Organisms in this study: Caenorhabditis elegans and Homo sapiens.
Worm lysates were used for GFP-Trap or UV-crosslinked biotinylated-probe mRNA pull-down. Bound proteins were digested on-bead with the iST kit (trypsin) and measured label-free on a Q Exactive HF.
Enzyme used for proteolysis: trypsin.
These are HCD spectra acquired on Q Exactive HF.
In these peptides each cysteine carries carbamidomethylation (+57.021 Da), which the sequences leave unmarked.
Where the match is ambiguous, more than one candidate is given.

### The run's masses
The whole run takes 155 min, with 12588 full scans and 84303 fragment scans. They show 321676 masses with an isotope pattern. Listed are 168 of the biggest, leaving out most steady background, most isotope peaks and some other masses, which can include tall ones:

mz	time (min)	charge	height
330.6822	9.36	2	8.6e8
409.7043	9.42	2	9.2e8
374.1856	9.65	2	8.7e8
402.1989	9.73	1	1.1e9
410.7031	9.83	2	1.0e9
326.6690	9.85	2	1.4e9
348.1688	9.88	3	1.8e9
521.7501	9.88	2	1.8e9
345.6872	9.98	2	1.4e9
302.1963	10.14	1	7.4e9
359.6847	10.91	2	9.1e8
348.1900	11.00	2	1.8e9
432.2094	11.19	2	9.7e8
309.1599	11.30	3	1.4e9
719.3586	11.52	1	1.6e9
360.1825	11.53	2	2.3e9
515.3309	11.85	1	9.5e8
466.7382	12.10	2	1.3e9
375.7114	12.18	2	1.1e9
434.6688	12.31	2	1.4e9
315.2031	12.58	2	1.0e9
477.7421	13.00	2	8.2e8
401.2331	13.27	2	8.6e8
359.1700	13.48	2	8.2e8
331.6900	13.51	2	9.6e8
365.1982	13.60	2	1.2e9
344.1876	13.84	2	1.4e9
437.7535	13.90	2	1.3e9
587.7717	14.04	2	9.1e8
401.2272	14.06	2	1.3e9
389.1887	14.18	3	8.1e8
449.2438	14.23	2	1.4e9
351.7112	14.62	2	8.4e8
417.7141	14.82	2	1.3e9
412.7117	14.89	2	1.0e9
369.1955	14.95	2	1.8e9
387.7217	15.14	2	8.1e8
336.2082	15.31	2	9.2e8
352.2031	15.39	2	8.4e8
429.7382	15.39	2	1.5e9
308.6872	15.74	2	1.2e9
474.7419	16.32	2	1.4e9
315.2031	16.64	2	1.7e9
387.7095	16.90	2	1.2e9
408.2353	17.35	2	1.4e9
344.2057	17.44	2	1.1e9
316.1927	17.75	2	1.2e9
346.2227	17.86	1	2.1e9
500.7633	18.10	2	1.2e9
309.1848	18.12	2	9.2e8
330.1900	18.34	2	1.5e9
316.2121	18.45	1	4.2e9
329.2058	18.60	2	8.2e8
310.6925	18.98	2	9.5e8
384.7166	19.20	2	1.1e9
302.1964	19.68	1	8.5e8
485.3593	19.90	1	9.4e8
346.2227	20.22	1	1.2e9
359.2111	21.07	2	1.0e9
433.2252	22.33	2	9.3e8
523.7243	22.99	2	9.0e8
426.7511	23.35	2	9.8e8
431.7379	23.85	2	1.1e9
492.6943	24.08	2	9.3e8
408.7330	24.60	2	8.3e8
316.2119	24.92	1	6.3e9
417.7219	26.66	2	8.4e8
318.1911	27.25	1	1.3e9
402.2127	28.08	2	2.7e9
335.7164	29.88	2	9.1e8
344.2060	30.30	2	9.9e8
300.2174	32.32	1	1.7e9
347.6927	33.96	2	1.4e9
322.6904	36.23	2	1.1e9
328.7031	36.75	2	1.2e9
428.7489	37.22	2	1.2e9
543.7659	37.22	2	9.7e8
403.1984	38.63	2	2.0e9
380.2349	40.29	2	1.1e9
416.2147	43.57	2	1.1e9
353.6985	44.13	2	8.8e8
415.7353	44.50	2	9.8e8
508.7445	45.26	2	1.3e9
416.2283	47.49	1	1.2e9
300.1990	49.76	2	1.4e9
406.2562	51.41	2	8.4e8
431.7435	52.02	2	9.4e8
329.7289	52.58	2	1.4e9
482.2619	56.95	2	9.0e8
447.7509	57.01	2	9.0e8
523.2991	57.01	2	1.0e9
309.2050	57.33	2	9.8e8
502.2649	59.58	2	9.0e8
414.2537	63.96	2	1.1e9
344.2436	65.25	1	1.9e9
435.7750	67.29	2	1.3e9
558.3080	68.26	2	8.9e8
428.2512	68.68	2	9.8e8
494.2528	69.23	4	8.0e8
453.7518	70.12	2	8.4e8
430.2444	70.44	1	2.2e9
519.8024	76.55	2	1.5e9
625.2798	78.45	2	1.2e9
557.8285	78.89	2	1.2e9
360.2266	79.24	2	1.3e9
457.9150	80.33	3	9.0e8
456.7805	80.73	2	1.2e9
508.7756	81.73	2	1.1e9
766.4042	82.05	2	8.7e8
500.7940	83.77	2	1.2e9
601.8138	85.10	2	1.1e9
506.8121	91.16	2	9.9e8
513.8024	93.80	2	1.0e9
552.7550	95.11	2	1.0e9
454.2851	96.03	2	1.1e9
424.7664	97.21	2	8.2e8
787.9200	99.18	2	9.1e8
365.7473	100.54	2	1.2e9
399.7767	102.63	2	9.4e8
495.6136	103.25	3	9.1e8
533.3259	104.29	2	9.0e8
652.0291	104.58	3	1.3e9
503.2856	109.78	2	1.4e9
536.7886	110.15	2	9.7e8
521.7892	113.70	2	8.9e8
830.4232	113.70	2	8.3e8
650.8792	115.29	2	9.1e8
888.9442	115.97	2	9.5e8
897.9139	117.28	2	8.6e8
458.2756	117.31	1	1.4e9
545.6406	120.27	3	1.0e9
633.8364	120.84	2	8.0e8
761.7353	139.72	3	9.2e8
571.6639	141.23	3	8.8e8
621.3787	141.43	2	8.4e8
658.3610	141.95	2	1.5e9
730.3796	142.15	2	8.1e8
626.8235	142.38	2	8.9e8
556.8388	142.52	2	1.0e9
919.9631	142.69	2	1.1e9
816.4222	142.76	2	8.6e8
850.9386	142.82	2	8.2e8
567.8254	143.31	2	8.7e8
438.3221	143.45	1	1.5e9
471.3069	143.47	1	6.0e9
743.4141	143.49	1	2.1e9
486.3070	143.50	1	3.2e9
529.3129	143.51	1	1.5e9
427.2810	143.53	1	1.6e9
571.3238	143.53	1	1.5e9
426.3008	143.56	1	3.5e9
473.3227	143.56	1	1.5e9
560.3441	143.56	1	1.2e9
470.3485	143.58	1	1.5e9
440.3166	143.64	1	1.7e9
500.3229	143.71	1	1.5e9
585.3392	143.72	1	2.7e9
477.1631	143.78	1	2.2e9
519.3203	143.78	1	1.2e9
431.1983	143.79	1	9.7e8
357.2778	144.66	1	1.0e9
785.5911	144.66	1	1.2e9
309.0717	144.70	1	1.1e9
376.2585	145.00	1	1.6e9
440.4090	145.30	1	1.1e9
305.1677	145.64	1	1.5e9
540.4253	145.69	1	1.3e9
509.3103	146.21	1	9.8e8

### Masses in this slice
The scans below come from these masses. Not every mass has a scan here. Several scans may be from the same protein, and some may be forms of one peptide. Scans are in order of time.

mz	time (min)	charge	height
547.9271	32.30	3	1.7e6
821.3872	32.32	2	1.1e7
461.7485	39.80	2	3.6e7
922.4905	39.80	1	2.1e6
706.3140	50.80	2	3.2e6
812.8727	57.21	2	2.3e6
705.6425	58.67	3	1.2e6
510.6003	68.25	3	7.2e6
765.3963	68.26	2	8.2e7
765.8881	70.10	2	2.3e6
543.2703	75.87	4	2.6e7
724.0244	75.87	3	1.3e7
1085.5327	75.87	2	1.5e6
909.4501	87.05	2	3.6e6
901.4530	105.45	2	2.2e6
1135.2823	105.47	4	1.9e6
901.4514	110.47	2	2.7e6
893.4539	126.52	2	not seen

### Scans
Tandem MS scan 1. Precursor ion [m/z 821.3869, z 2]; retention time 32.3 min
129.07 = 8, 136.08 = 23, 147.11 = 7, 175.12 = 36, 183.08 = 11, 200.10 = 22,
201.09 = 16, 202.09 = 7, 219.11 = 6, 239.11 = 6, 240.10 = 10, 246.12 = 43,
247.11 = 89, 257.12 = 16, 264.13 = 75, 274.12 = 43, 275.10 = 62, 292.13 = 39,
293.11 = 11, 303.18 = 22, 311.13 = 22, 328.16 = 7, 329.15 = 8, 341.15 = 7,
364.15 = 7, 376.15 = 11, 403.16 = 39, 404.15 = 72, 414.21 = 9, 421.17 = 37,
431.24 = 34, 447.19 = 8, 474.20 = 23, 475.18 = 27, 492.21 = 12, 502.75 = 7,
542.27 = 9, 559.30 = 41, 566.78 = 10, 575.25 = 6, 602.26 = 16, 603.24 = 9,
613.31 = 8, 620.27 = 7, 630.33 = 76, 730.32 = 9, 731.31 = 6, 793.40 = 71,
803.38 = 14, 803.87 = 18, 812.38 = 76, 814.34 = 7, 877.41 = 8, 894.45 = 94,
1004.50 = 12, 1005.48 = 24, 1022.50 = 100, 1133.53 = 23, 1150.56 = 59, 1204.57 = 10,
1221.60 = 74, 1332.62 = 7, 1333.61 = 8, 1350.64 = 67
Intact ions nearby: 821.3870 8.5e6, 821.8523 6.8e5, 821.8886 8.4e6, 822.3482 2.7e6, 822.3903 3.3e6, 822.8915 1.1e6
Sequence: QYEAQQTYAQQQR (confidence 0.99)
Source protein: Uncharacterized protein C51G7.4 (C51G7.4, Q9N5W1)
Peak labels: 1022.50 y8, 894.45 y7, 812.38 precursor-H2O(2+), 630.33 y5, 264.13 a2, 1221.60 y10, 404.15 b3-NH3, 793.40 y6, 1350.64 y11, 275.10 b2-NH3, 1150.56 y9, 274.12 b2-H2O, 559.30 y4, 403.16 b3-H2O, 292.13 b2, 421.17 b3, 175.12 y1, 431.24 y3, 475.18 b4-NH3, 1005.48 y8-NH3, 136.08 Imm-Y, 474.20 b4-H2O, 1133.53 y9-NH3, 311.13 EAQ-H2O internal, 303.18 y2, 200.10 AQ internal, 602.26 b5-H2O, 257.12 QQ internal, 201.09 EA internal, 1004.50 y8-H2O, 492.21 b4, 183.08 EA-H2O internal, 293.11 YE internal, 566.78 y9-H2O(2+), 1204.57 y10-NH3, 603.24 b5-NH3, 414.21 y3-NH3, 730.32 b6-H2O, 542.27 y4-NH3, 613.31 y5-NH3, 1333.61 y11-NH3, 329.15 EAQ internal, 877.41 y7-NH3, 364.15 YEA internal, 328.16 AQQ internal, 1332.62 y11-H2O, 620.27 b5, 502.75 y8-H2O(2+), 731.31 b6-NH3

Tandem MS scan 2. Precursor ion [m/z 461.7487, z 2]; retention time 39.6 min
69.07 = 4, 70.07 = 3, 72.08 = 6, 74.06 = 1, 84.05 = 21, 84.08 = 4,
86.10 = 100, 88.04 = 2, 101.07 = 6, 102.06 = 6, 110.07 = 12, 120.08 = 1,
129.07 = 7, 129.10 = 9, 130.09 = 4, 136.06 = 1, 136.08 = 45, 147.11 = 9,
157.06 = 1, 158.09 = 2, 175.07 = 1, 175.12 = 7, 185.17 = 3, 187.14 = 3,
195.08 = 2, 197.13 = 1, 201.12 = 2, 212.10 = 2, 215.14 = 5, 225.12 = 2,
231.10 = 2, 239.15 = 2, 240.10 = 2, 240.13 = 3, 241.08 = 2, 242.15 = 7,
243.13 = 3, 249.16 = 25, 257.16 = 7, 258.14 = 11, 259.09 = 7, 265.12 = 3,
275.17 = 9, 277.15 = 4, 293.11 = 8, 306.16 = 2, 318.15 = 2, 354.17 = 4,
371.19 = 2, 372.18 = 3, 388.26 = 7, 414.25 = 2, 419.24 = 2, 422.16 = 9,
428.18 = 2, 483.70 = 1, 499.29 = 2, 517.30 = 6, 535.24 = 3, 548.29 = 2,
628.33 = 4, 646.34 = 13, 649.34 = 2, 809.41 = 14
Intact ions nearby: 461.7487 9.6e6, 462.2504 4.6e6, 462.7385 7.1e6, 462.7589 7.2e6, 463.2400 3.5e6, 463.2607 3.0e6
Sequence: IYEELQK (confidence 0.99)
Source protein: Uncharacterized protein C51G7.4 (C51G7.4, Q9N5W1)
Peak labels: 86.10 Imm-L/I, 136.08 Imm-Y, 249.16 a2, 84.05 Imm-E-H2O, 809.41 y6, 646.34 y5, 258.14 y2-NH3, 129.10 y1-H2O, 422.16 YEE internal, 275.17 y2, 147.11 y1, 293.11 YE internal, 388.26 y3, 242.15 LQ internal, 259.09 EE internal, 257.16 y2-H2O, 517.30 y4, 102.06 Imm-E, 101.07 Imm-Q, 215.14 EL-CO internal, 84.08 Imm-K-NH3, 130.09 y1-NH3, 277.15 b2, 628.33 y5-H2O, 354.17 EEL-H2O internal, 265.12 YE-CO internal, 372.18 EEL internal, 535.24 b4, 243.13 EL internal, 225.12 EL-H2O internal, 371.19 ELQ internal, 499.29 y4-H2O, 231.10 EE-CO internal, 241.08 EE-H2O internal

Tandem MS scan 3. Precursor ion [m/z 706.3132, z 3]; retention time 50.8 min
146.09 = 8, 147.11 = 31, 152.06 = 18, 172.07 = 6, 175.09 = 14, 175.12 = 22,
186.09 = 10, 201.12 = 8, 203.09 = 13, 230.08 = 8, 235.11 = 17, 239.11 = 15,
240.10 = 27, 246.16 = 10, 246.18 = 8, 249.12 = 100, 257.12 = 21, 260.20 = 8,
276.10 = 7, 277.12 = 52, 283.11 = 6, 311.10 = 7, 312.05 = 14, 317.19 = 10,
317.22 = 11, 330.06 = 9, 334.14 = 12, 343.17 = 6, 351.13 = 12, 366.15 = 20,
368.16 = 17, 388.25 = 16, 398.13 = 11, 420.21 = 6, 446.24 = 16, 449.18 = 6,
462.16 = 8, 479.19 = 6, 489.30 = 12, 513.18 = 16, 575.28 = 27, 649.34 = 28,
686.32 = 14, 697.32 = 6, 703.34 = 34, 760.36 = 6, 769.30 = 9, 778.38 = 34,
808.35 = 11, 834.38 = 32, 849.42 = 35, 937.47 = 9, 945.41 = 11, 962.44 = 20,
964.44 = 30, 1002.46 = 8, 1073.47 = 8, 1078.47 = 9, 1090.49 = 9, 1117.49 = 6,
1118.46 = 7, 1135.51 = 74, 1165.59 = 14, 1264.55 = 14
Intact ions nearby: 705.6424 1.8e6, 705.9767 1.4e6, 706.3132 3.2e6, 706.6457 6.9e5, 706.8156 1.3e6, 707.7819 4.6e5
Sequence: MAYM(+15.99)QQQQQQMQEEAAR via the M+2 peak (confidence 0.98)
Source protein: Uncharacterized protein C51G7.4 (C51G7.4, Q9N5W1)
Peak labels: 703.34 y6, 834.38 y7, 575.28 y5, 175.12 y1, 962.44 y8, 366.15 b3, 446.24 y4, 513.18 b4, 175.09 a2, 686.32 y6-NH3, 203.09 b2, 945.41 y8-NH3, 246.16 y2, 317.19 y3, 769.30 b6, 1090.49 y9, 1073.47 y9-NH3, 449.18 b4-CH4SO, 343.17 y6-H2O(2+)

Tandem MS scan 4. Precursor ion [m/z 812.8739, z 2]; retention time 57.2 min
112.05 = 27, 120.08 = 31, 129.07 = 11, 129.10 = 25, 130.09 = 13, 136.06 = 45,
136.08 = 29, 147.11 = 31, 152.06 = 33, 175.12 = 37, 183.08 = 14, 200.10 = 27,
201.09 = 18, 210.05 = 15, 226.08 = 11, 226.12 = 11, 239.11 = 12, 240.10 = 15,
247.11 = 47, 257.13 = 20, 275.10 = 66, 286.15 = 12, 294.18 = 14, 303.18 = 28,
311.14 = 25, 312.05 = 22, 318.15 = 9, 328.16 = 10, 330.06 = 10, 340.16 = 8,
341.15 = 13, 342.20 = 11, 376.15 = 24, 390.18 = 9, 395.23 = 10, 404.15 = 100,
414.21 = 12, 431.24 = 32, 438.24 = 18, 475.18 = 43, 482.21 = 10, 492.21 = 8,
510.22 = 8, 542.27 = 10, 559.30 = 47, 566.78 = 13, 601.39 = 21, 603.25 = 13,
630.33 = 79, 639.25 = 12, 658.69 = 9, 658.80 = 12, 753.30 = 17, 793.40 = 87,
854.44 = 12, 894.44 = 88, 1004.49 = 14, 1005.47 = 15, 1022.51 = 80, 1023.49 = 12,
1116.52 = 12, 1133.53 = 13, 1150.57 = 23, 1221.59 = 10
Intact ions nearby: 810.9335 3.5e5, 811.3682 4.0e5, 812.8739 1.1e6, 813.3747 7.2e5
Relative to scan 1, this peptide measures about 17.03 Da lighter. The peaks in common include scan 1's y3, y4, y5, y6, y7, y8, y9 and y10. Moved by the same mass: that scan's b2 to 275.10, b3 to 404.15, b4 to 475.18, b5 to 603.25.
Sequence: (-17.03)-QYEAQQTYAQQQR (confidence 0.99)
Source protein: Uncharacterized protein C51G7.4 (C51G7.4, Q9N5W1)
Peak labels: 404.15 b3, 894.44 y7, 793.40 y6, 1022.51 y8, 630.33 y5, 275.10 b2, 559.30 y4, 247.11 a2, 475.18 b4, 175.12 y1, 431.24 y3, 136.08 Imm-Y, 303.18 y2, 200.10 AQ internal, 376.15 a3, 1150.57 y9, 257.13 QQ internal, 201.09 EA internal, 1005.47 y8-NH3, 1004.49 y8-H2O, 183.08 EA-H2O internal, 1133.53 y9-NH3, 603.25 b5, 566.78 y9-H2O(2+), 414.21 y3-NH3, 286.15 y2-NH3, 542.27 y4-NH3, 328.16 AQQ internal, 1221.59 y10, 492.21 YEAQ internal

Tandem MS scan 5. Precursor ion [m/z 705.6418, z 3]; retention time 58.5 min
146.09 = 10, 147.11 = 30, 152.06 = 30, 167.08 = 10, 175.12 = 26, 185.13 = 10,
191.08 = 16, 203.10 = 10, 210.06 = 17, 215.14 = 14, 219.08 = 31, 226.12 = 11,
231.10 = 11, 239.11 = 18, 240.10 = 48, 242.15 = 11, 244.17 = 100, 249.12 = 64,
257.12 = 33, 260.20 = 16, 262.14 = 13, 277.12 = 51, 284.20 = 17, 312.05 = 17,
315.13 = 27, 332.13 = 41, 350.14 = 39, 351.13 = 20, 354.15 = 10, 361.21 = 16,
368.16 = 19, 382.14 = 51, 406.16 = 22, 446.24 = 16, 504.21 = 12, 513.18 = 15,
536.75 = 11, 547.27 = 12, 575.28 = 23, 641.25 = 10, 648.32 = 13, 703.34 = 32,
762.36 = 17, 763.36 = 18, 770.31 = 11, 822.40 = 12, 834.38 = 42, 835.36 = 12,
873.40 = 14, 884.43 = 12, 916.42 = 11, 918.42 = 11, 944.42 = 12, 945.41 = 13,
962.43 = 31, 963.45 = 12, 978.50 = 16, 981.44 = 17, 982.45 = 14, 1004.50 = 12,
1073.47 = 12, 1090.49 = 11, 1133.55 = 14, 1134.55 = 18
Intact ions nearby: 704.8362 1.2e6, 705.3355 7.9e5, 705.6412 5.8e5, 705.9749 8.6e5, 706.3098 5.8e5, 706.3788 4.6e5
Sequence: M(+15.99)AYMQQQQQQMQEEAAR (confidence 0.99)
Source protein: Uncharacterized protein C51G7.4 (C51G7.4, Q9N5W1)
Peak labels: 382.14 b3, 834.38 y7, 703.34 y6, 962.43 y8, 219.08 b2, 175.12 y1, 575.28 y5, 191.08 a2, 446.24 y4, 513.18 b4, 945.41 y8-NH3, 1073.47 y9-NH3, 944.42 y8-H2O, 536.75 y9-H2O(2+), 1090.49 y9, 354.15 a3

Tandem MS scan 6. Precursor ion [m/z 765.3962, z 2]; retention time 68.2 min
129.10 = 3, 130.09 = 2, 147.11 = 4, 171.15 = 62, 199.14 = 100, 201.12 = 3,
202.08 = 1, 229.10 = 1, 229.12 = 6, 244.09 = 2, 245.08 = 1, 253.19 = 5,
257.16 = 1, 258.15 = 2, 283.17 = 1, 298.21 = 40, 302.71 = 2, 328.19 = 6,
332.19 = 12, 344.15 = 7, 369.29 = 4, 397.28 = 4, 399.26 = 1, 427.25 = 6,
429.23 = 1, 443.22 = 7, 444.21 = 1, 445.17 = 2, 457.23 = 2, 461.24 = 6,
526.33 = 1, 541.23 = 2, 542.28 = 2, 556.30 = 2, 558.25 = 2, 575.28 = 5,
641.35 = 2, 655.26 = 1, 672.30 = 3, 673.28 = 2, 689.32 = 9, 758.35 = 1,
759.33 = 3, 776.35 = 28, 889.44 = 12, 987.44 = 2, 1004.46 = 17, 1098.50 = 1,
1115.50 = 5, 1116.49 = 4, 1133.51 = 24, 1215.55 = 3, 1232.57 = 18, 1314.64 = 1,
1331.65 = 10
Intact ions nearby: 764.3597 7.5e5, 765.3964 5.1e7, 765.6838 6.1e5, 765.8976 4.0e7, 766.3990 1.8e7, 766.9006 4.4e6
Sequence: VVVVEDISNNEGQK (confidence 0.99)
Source protein: Uncharacterized protein C51G7.4 (C51G7.4, Q9N5W1)
Peak labels: 199.14 b2, 171.15 a2, 298.21 b3, 776.35 y7, 1133.51 y10, 1232.57 y11, 1004.46 y9, 889.44 y8, 332.19 y3, 1331.65 y12, 689.32 y6, 443.22 VVED internal, 344.15 VED internal, 328.19 VVE internal, 427.25 VVVE internal, 461.24 y4, 229.12 VE internal, 575.28 y5, 1115.50 y10-H2O, 397.28 b4, 147.11 y1, 369.29 a4, 1116.49 y10-NH3, 759.33 y7-NH3, 201.12 IS internal, 1215.55 y11-NH3, 129.10 y1-H2O, 672.30 y6-NH3, 987.44 y9-NH3, 558.25 y5-NH3, 244.09 NE internal, 641.35 b6, 258.15 y2-NH3, 445.17 SNNE internal, 130.09 y1-NH3, 457.23 VEDI internal, 758.35 y7-H2O, 257.16 y2-H2O, 245.08 ED internal, 526.33 b5, 229.10 NN internal, 202.08 SN internal, 444.21 y4-NH3

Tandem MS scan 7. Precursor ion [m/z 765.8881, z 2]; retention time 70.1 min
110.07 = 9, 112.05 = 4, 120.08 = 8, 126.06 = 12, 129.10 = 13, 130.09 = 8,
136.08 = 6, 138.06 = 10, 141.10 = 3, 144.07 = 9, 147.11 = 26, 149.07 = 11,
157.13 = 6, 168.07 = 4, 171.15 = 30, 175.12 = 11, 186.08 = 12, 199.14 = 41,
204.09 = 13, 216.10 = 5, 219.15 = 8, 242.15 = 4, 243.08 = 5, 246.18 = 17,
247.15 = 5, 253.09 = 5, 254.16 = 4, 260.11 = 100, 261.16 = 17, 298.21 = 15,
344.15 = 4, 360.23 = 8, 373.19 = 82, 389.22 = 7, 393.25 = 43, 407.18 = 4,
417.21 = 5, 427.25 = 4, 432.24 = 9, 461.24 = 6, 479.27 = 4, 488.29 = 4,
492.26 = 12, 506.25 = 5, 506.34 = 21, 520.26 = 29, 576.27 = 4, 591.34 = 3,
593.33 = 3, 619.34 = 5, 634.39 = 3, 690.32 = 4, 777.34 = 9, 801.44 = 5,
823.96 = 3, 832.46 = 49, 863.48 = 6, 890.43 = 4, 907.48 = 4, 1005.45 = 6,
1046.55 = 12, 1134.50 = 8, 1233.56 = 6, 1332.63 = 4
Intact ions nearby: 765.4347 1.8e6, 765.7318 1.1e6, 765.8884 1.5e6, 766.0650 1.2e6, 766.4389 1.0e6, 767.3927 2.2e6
Relative to scan 6, this peptide measures about 0.98 Da heavier. Recurring here: scan 6's b2, b3, y1 and y4. Shifted by that mass: that scan's y5 to 576.27, y6 to 690.32, y7 to 777.34, y8 to 890.43, y9 to 1005.45.
Sequence: VVVVEDISNN(+0.98)EGQK (confidence 0.95)
Source protein: Uncharacterized protein C51G7.4 (C51G7.4, Q9N5W1)
Peak labels: 199.14 b2, 171.15 a2, 147.11 y1, 298.21 b3, 129.10 y1-H2O, 777.34 y7, 1134.50 y10, 130.09 y1-NH3, 1005.45 y9, 461.24 y4, 1233.56 y11, 890.43 y8, 576.27 y5, 690.32 y6, 344.15 VED internal, 1332.63 y12

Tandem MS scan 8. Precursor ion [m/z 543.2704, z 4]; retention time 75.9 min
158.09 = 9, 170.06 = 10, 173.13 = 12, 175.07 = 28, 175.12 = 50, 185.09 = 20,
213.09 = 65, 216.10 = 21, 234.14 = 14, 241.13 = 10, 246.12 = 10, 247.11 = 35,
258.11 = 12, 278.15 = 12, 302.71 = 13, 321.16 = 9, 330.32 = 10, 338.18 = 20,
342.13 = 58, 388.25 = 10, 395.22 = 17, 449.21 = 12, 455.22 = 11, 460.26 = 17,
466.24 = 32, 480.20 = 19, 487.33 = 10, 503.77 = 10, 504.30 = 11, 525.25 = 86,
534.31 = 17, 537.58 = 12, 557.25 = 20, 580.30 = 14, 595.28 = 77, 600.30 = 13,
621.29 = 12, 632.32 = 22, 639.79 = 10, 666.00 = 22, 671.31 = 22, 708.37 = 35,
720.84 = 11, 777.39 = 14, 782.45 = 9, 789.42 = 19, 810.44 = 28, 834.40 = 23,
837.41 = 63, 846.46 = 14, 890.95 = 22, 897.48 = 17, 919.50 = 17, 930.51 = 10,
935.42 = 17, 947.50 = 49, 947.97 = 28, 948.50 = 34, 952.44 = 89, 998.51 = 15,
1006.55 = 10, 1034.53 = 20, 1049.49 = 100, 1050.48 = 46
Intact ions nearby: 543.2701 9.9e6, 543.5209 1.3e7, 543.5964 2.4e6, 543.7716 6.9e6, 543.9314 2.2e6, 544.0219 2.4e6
Sequence: SSTNLDRPLHPDEIEQYR (confidence 0.99)
Source protein: Uncharacterized protein C51G7.4 (C51G7.4, Q9N5W1)
Peak labels: 1049.49 y8, 952.44 y7, 525.25 y8(2+), 595.28 y4, 213.09 PD internal, 837.41 y6, 342.13 PDE internal, 175.12 y1, 708.37 y5, 466.24 y3, 947.97 y15(2+), 175.07 b2, 834.40 y13(2+), 666.00 b17(3+), 632.32 y15(3+), 890.95 y14(2+), 216.10 TN internal, 185.09 PD-CO internal, 338.18 y2, 935.42 y7-NH3, 998.51 y16(2+), 258.11 b3-H2O, 449.21 y3-NH3, 504.30 RPLH internal, 158.09 y1-NH3, 321.16 y2-NH3

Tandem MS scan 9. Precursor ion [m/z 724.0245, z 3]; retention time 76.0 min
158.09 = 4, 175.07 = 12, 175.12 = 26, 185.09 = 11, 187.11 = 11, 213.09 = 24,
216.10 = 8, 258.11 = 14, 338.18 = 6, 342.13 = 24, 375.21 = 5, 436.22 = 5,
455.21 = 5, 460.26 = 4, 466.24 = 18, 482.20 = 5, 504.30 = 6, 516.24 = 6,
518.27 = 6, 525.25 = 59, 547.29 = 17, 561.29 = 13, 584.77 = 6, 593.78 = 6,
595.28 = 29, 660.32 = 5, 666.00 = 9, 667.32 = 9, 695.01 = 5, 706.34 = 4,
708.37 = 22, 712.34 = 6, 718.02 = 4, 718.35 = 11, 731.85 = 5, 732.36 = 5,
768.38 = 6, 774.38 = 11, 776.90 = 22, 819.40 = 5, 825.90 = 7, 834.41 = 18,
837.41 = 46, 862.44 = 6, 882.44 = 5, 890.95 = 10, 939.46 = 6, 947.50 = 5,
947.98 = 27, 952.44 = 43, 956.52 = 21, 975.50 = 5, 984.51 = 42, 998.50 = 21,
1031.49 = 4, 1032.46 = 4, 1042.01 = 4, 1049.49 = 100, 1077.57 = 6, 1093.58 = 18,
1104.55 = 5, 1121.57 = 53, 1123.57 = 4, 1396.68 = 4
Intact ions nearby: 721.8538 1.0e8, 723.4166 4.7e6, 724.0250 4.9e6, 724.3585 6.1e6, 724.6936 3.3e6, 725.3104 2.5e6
Same neutral mass as scan 8, in a different charge state and at about the same time. Recurring here: that scan's y6, y7, y8, y8(2+), y13(2+), y14(2+), y15(2+) and y16(2+).
Sequence: SSTNLDRPLHPDEIEQYR (confidence 0.99)
Source protein: Uncharacterized protein C51G7.4 (C51G7.4, Q9N5W1)
Peak labels: 1049.49 y8, 525.25 y8(2+), 1121.57 b10, 837.41 y6, 952.44 y7, 984.51 b9, 595.28 y4, 947.98 y15(2+), 175.12 y1, 342.13 PDE internal, 213.09 PD internal, 776.90 y12(2+), 708.37 y5, 956.52 a9, 998.50 y16(2+), 1093.58 a10, 834.41 y13(2+), 466.24 y3, 258.11 b3-H2O, 561.29 b10(2+), 175.07 b2, 718.35 precursor-NH3(3+), 185.09 PD-CO internal, 774.38 b7, 890.95 y14(2+), 666.00 y16(3+), 216.10 TN internal, 825.90 y13-NH3(2+), 593.78 y9(2+), 516.24 y8-H2O(2+), 584.77 y9-H2O(2+), 338.18 y2, 939.46 y15-NH3(2+), 768.38 y12-NH3(2+), 504.30 RPLH internal, 455.21 PDEI internal, 732.36 b13(2+) iso1, 819.40 y6-H2O, 1104.55 b10-NH3, 695.01 y17(3+), 436.22 b8(2+), 882.44 y14-NH3(2+), 731.85 b13(2+), 1396.68 y11, 1032.46 y8-NH3, 1042.01 y17(2+), 158.09 y1-NH3, 718.02 precursor-H2O(3+)

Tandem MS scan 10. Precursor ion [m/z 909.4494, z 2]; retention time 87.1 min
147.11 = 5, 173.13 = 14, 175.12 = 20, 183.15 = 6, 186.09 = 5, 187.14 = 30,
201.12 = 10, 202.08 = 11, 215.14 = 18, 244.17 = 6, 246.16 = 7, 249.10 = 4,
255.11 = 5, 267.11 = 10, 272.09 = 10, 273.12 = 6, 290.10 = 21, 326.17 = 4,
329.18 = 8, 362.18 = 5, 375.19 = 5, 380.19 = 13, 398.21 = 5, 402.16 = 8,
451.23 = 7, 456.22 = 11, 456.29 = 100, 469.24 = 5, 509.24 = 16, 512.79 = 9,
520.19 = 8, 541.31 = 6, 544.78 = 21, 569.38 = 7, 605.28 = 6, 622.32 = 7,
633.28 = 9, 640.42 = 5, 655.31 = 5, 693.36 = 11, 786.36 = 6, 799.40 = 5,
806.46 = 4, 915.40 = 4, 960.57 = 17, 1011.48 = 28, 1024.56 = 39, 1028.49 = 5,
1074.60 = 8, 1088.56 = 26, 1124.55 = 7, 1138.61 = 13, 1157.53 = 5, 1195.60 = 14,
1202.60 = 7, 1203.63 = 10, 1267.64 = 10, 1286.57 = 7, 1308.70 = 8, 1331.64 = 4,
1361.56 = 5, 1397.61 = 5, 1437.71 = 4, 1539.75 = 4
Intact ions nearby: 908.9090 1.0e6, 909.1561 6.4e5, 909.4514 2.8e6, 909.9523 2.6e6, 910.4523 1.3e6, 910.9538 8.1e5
Sequence: TINSAENPGM(+15.99)M(+15.99)AIPLAR (confidence 0.99)
Source protein: Uncharacterized protein C51G7.4 (C51G7.4, Q9N5W1)
Peak labels: 456.29 y4, 1024.56 y10-CH4SO, 187.14 a2, 1088.56 y10, 544.78 y10(2+), 175.12 y1, 215.14 b2, 1138.61 y11-CH4SO, 1267.64 y12-CH4SO, 633.28 PGM(+15.99)M(+15.99)AI internal, 402.16 NSAE internal, 329.18 b3, 520.19 PGM(+15.99)M(+15.99)A internal, 1202.60 y11, 246.16 y2, 569.38 y5, 273.12 NSA internal, 398.21 b4-H2O, 469.24 b5-H2O, 255.11 NSA-H2O internal, 1331.64 y12

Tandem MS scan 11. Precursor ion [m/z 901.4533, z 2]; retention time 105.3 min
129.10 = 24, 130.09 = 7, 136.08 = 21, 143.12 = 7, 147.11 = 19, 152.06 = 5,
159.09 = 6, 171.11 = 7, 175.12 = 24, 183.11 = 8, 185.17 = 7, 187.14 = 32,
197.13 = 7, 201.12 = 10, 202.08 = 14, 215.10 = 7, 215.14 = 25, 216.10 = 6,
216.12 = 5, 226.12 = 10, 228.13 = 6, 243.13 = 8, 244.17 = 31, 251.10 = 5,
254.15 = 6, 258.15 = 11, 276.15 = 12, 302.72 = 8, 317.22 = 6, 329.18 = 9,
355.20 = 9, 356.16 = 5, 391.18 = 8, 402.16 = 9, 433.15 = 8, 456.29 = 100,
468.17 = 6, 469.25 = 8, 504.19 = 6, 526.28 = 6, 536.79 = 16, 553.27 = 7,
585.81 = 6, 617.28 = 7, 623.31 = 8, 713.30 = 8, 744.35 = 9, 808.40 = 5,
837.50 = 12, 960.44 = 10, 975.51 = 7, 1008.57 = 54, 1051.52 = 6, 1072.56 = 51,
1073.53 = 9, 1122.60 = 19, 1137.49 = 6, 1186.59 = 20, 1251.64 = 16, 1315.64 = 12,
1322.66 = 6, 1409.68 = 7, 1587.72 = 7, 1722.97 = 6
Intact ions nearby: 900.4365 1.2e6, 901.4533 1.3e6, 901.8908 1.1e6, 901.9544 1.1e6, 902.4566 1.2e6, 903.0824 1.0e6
Compared with scan 10, the neutral mass is about 15.99 Da lighter. Shared peaks include that scan's b2, b3, y1 and y4. Shifted by that mass, divided by the ion's charge: scan 10's y10 to 1072.56, y10(2+) to 536.79, y11 to 1186.59, y12 to 1315.64.
Sequence: TINSAENPGMM(+15.99)AIPLAR (confidence 0.60); alternatively TINSAENPGM(+15.99)MAIPLAR (confidence 0.40)
Localization is not certain.
Source protein: Uncharacterized protein C51G7.4 (C51G7.4, Q9N5W1)
Peak labels for the first candidate: 456.29 y4, 1008.57 y10-CH4SO, 1072.56 y10, 187.14 a2, 215.14 b2, 175.12 y1, 1186.59 y11, 536.79 y10(2+), 1251.64 y12-CH4SO, 1315.64 y12, 329.18 b3, 402.16 NSAE internal, 469.25 b5-H2O, 713.30 b7-NH3, 433.15 PGMM(+15.99) internal, 617.28 PGMM(+15.99)AI internal, 975.51 y9, 197.13 b2-H2O, 504.19 PGMM(+15.99)A internal

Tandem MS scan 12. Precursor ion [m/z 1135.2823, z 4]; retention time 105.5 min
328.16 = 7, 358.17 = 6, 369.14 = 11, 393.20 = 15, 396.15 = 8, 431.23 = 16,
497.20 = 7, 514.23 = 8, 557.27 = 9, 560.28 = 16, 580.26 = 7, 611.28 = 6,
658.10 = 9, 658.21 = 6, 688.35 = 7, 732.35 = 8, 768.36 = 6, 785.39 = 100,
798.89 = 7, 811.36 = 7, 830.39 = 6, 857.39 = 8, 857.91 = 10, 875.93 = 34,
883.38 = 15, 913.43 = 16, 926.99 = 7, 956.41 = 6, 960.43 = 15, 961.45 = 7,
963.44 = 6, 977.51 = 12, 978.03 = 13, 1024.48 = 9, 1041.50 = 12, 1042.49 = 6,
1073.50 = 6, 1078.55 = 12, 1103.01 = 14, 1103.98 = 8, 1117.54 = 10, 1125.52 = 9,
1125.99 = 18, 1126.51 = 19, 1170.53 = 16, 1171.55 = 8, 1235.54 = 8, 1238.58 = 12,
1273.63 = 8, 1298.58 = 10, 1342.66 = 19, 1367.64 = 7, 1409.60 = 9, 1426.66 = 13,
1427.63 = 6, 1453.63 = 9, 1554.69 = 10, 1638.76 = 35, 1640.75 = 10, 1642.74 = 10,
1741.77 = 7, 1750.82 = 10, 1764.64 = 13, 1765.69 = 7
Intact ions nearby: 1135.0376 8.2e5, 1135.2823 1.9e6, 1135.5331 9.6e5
Sequence: AQAFWQQHQLEM(+15.99)QAQTQQAQAQAQWQQQEQQPQEQQR via the M+2 peak (confidence 0.85)
Source protein: Uncharacterized protein C51G7.4 (C51G7.4, Q9N5W1)
Peak labels: 785.39 y6, 1126.51 b19-H2O(2+), 913.43 y7, 1170.53 y9, 560.28 y4, 431.23 y3, 393.20 y6(2+), 1426.66 y11, 1041.50 y8, 1642.74 b13, 1640.75 y27-H2O(2+), 1298.58 y10, 1024.48 y8-NH3, 1125.52 b9, 857.39 b14(2+), 732.35 b6, 961.45 y15-H2O(2+), 580.26 WQQH internal, 688.35 y5, 328.16 QAQ internal, 1367.64 b11, 963.44 b16-NH3(2+), 611.28 PQEQQ internal, 768.36 y6-NH3

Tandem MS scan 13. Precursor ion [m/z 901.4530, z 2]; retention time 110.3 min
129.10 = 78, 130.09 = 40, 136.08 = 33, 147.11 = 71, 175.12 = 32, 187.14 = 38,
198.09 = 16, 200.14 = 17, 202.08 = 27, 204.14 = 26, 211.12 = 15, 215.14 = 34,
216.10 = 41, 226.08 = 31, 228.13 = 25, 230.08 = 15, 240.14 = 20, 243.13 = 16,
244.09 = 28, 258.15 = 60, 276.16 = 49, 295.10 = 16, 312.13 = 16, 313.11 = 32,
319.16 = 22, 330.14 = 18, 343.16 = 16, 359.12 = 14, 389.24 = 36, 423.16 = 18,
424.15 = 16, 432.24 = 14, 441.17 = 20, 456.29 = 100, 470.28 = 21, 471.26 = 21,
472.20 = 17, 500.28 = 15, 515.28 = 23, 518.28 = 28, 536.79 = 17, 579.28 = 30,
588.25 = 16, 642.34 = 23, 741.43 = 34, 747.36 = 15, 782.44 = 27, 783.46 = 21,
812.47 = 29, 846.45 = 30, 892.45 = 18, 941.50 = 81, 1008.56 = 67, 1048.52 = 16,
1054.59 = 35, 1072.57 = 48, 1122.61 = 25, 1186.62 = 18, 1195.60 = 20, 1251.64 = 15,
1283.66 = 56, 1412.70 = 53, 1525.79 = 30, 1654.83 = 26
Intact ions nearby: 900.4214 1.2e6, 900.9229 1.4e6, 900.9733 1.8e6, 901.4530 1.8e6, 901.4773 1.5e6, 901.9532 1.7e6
Compared with scan 10, the neutral mass is about 15.99 Da lighter. Shared peaks include scan 10's b2, y1 and y4. Shifted by that mass, divided by the ion's charge: scan 10's y10 to 1072.57, y10(2+) to 536.79, y11 to 1186.62.
Sequence: TINSAENPGMM(+15.99)AIPLAR (confidence 0.55); alternatively TINSAENPGM(+15.99)MAIPLAR (confidence 0.35)
Localization is not certain.
Source protein: Uncharacterized protein C51G7.4 (C51G7.4, Q9N5W1)
Peak labels for the first candidate: 456.29 y4, 1008.56 y10-CH4SO, 1072.57 y10, 187.14 a2, 215.14 b2, 175.12 y1, 1122.61 y11-CH4SO, 1186.62 y11, 892.45 precursor-H2O(2+), 536.79 y10(2+)
Probable second peptide in the scan: ARLEATVAEINDELEK/2 at m/z 900.97, with 147.11 y1, 276.16 y2, 389.24 y3, 470.28 b4, 518.28 y4, 741.43 b7, 812.47 b8, 941.50 b9, 1054.59 b10, 1283.66 b12, 1412.70 b13, 1525.79 b14, 1654.83 b15

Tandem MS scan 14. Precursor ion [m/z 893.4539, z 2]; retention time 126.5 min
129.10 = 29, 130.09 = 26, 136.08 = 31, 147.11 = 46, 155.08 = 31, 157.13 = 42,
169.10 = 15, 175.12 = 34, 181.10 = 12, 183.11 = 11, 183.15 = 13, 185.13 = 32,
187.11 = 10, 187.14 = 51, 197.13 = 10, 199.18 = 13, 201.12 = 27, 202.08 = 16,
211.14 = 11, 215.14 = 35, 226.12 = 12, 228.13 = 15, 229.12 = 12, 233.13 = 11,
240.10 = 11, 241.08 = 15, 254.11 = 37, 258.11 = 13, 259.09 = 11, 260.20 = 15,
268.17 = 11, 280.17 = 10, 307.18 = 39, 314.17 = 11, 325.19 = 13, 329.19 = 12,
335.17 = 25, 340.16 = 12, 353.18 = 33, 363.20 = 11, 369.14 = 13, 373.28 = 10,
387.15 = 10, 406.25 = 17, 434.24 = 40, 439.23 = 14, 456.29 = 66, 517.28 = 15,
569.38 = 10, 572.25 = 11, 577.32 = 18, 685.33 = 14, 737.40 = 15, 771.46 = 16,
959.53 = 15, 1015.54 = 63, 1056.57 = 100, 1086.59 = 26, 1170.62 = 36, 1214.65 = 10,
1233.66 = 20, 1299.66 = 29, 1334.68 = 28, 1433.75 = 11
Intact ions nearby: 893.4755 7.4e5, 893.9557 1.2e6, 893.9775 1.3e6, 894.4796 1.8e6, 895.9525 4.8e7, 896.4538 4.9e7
Against scan 10, the neutral mass is about 31.99 Da lighter. Shared peaks include that scan's b2, b3, y1, y4 and y5. Moved by the same mass: that scan's y10 to 1056.57, y11 to 1170.62, y12 to 1299.66.
Sequence: TINSAENPGMMAIPLAR (confidence 0.99)
Source protein: Uncharacterized protein C51G7.4 (C51G7.4, Q9N5W1)
Peak labels: 1056.57 y10, 456.29 y4, 187.14 a2, 1170.62 y11, 215.14 b2, 175.12 y1, 1299.66 y12, 771.46 y7, 959.53 y9, 329.19 b3, 197.13 b2-H2O, 569.38 y5

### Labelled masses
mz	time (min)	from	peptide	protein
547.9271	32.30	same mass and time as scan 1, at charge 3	QYEAQQTYAQQQR	C51G7.4
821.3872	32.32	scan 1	QYEAQQTYAQQQR	C51G7.4
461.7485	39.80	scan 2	IYEELQK	C51G7.4
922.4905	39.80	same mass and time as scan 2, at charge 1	IYEELQK	C51G7.4
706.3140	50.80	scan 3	MAYM(+15.99)QQQQQQMQEEAAR via the M+2 peak	C51G7.4
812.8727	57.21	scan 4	(-17.03)-QYEAQQTYAQQQR	C51G7.4
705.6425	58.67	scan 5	M(+15.99)AYMQQQQQQMQEEAAR	C51G7.4
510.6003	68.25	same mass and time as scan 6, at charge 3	VVVVEDISNNEGQK	C51G7.4
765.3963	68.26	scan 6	VVVVEDISNNEGQK	C51G7.4
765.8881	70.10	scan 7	VVVVEDISNN(+0.98)EGQK	C51G7.4
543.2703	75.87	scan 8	SSTNLDRPLHPDEIEQYR	C51G7.4
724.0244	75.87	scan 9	SSTNLDRPLHPDEIEQYR	C51G7.4
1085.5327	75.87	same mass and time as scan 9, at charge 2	SSTNLDRPLHPDEIEQYR	C51G7.4
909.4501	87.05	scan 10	TINSAENPGM(+15.99)M(+15.99)AIPLAR	C51G7.4
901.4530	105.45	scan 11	TINSAENPGMM(+15.99)AIPLAR (site uncertain)	C51G7.4
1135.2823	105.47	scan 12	AQAFWQQHQLEM(+15.99)QAQTQQAQAQAQWQQQEQQPQEQQR via the M+2 peak	C51G7.4
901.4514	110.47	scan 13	TINSAENPGMM(+15.99)AIPLAR (site uncertain)	C51G7.4
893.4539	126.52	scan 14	TINSAENPGMMAIPLAR	C51G7.4

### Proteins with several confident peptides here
- Scans 1, 2, 3, 4, 5, 6, 7, 8, 9, 10, 11, 12, 13 and 14: 7 peptides of Uncharacterized protein C51G7.4 (C51G7.4, Q9N5W1). These scans cover residues 139-169, 181-198, 242-258, 274-323 and 393-399 of its 579 residues.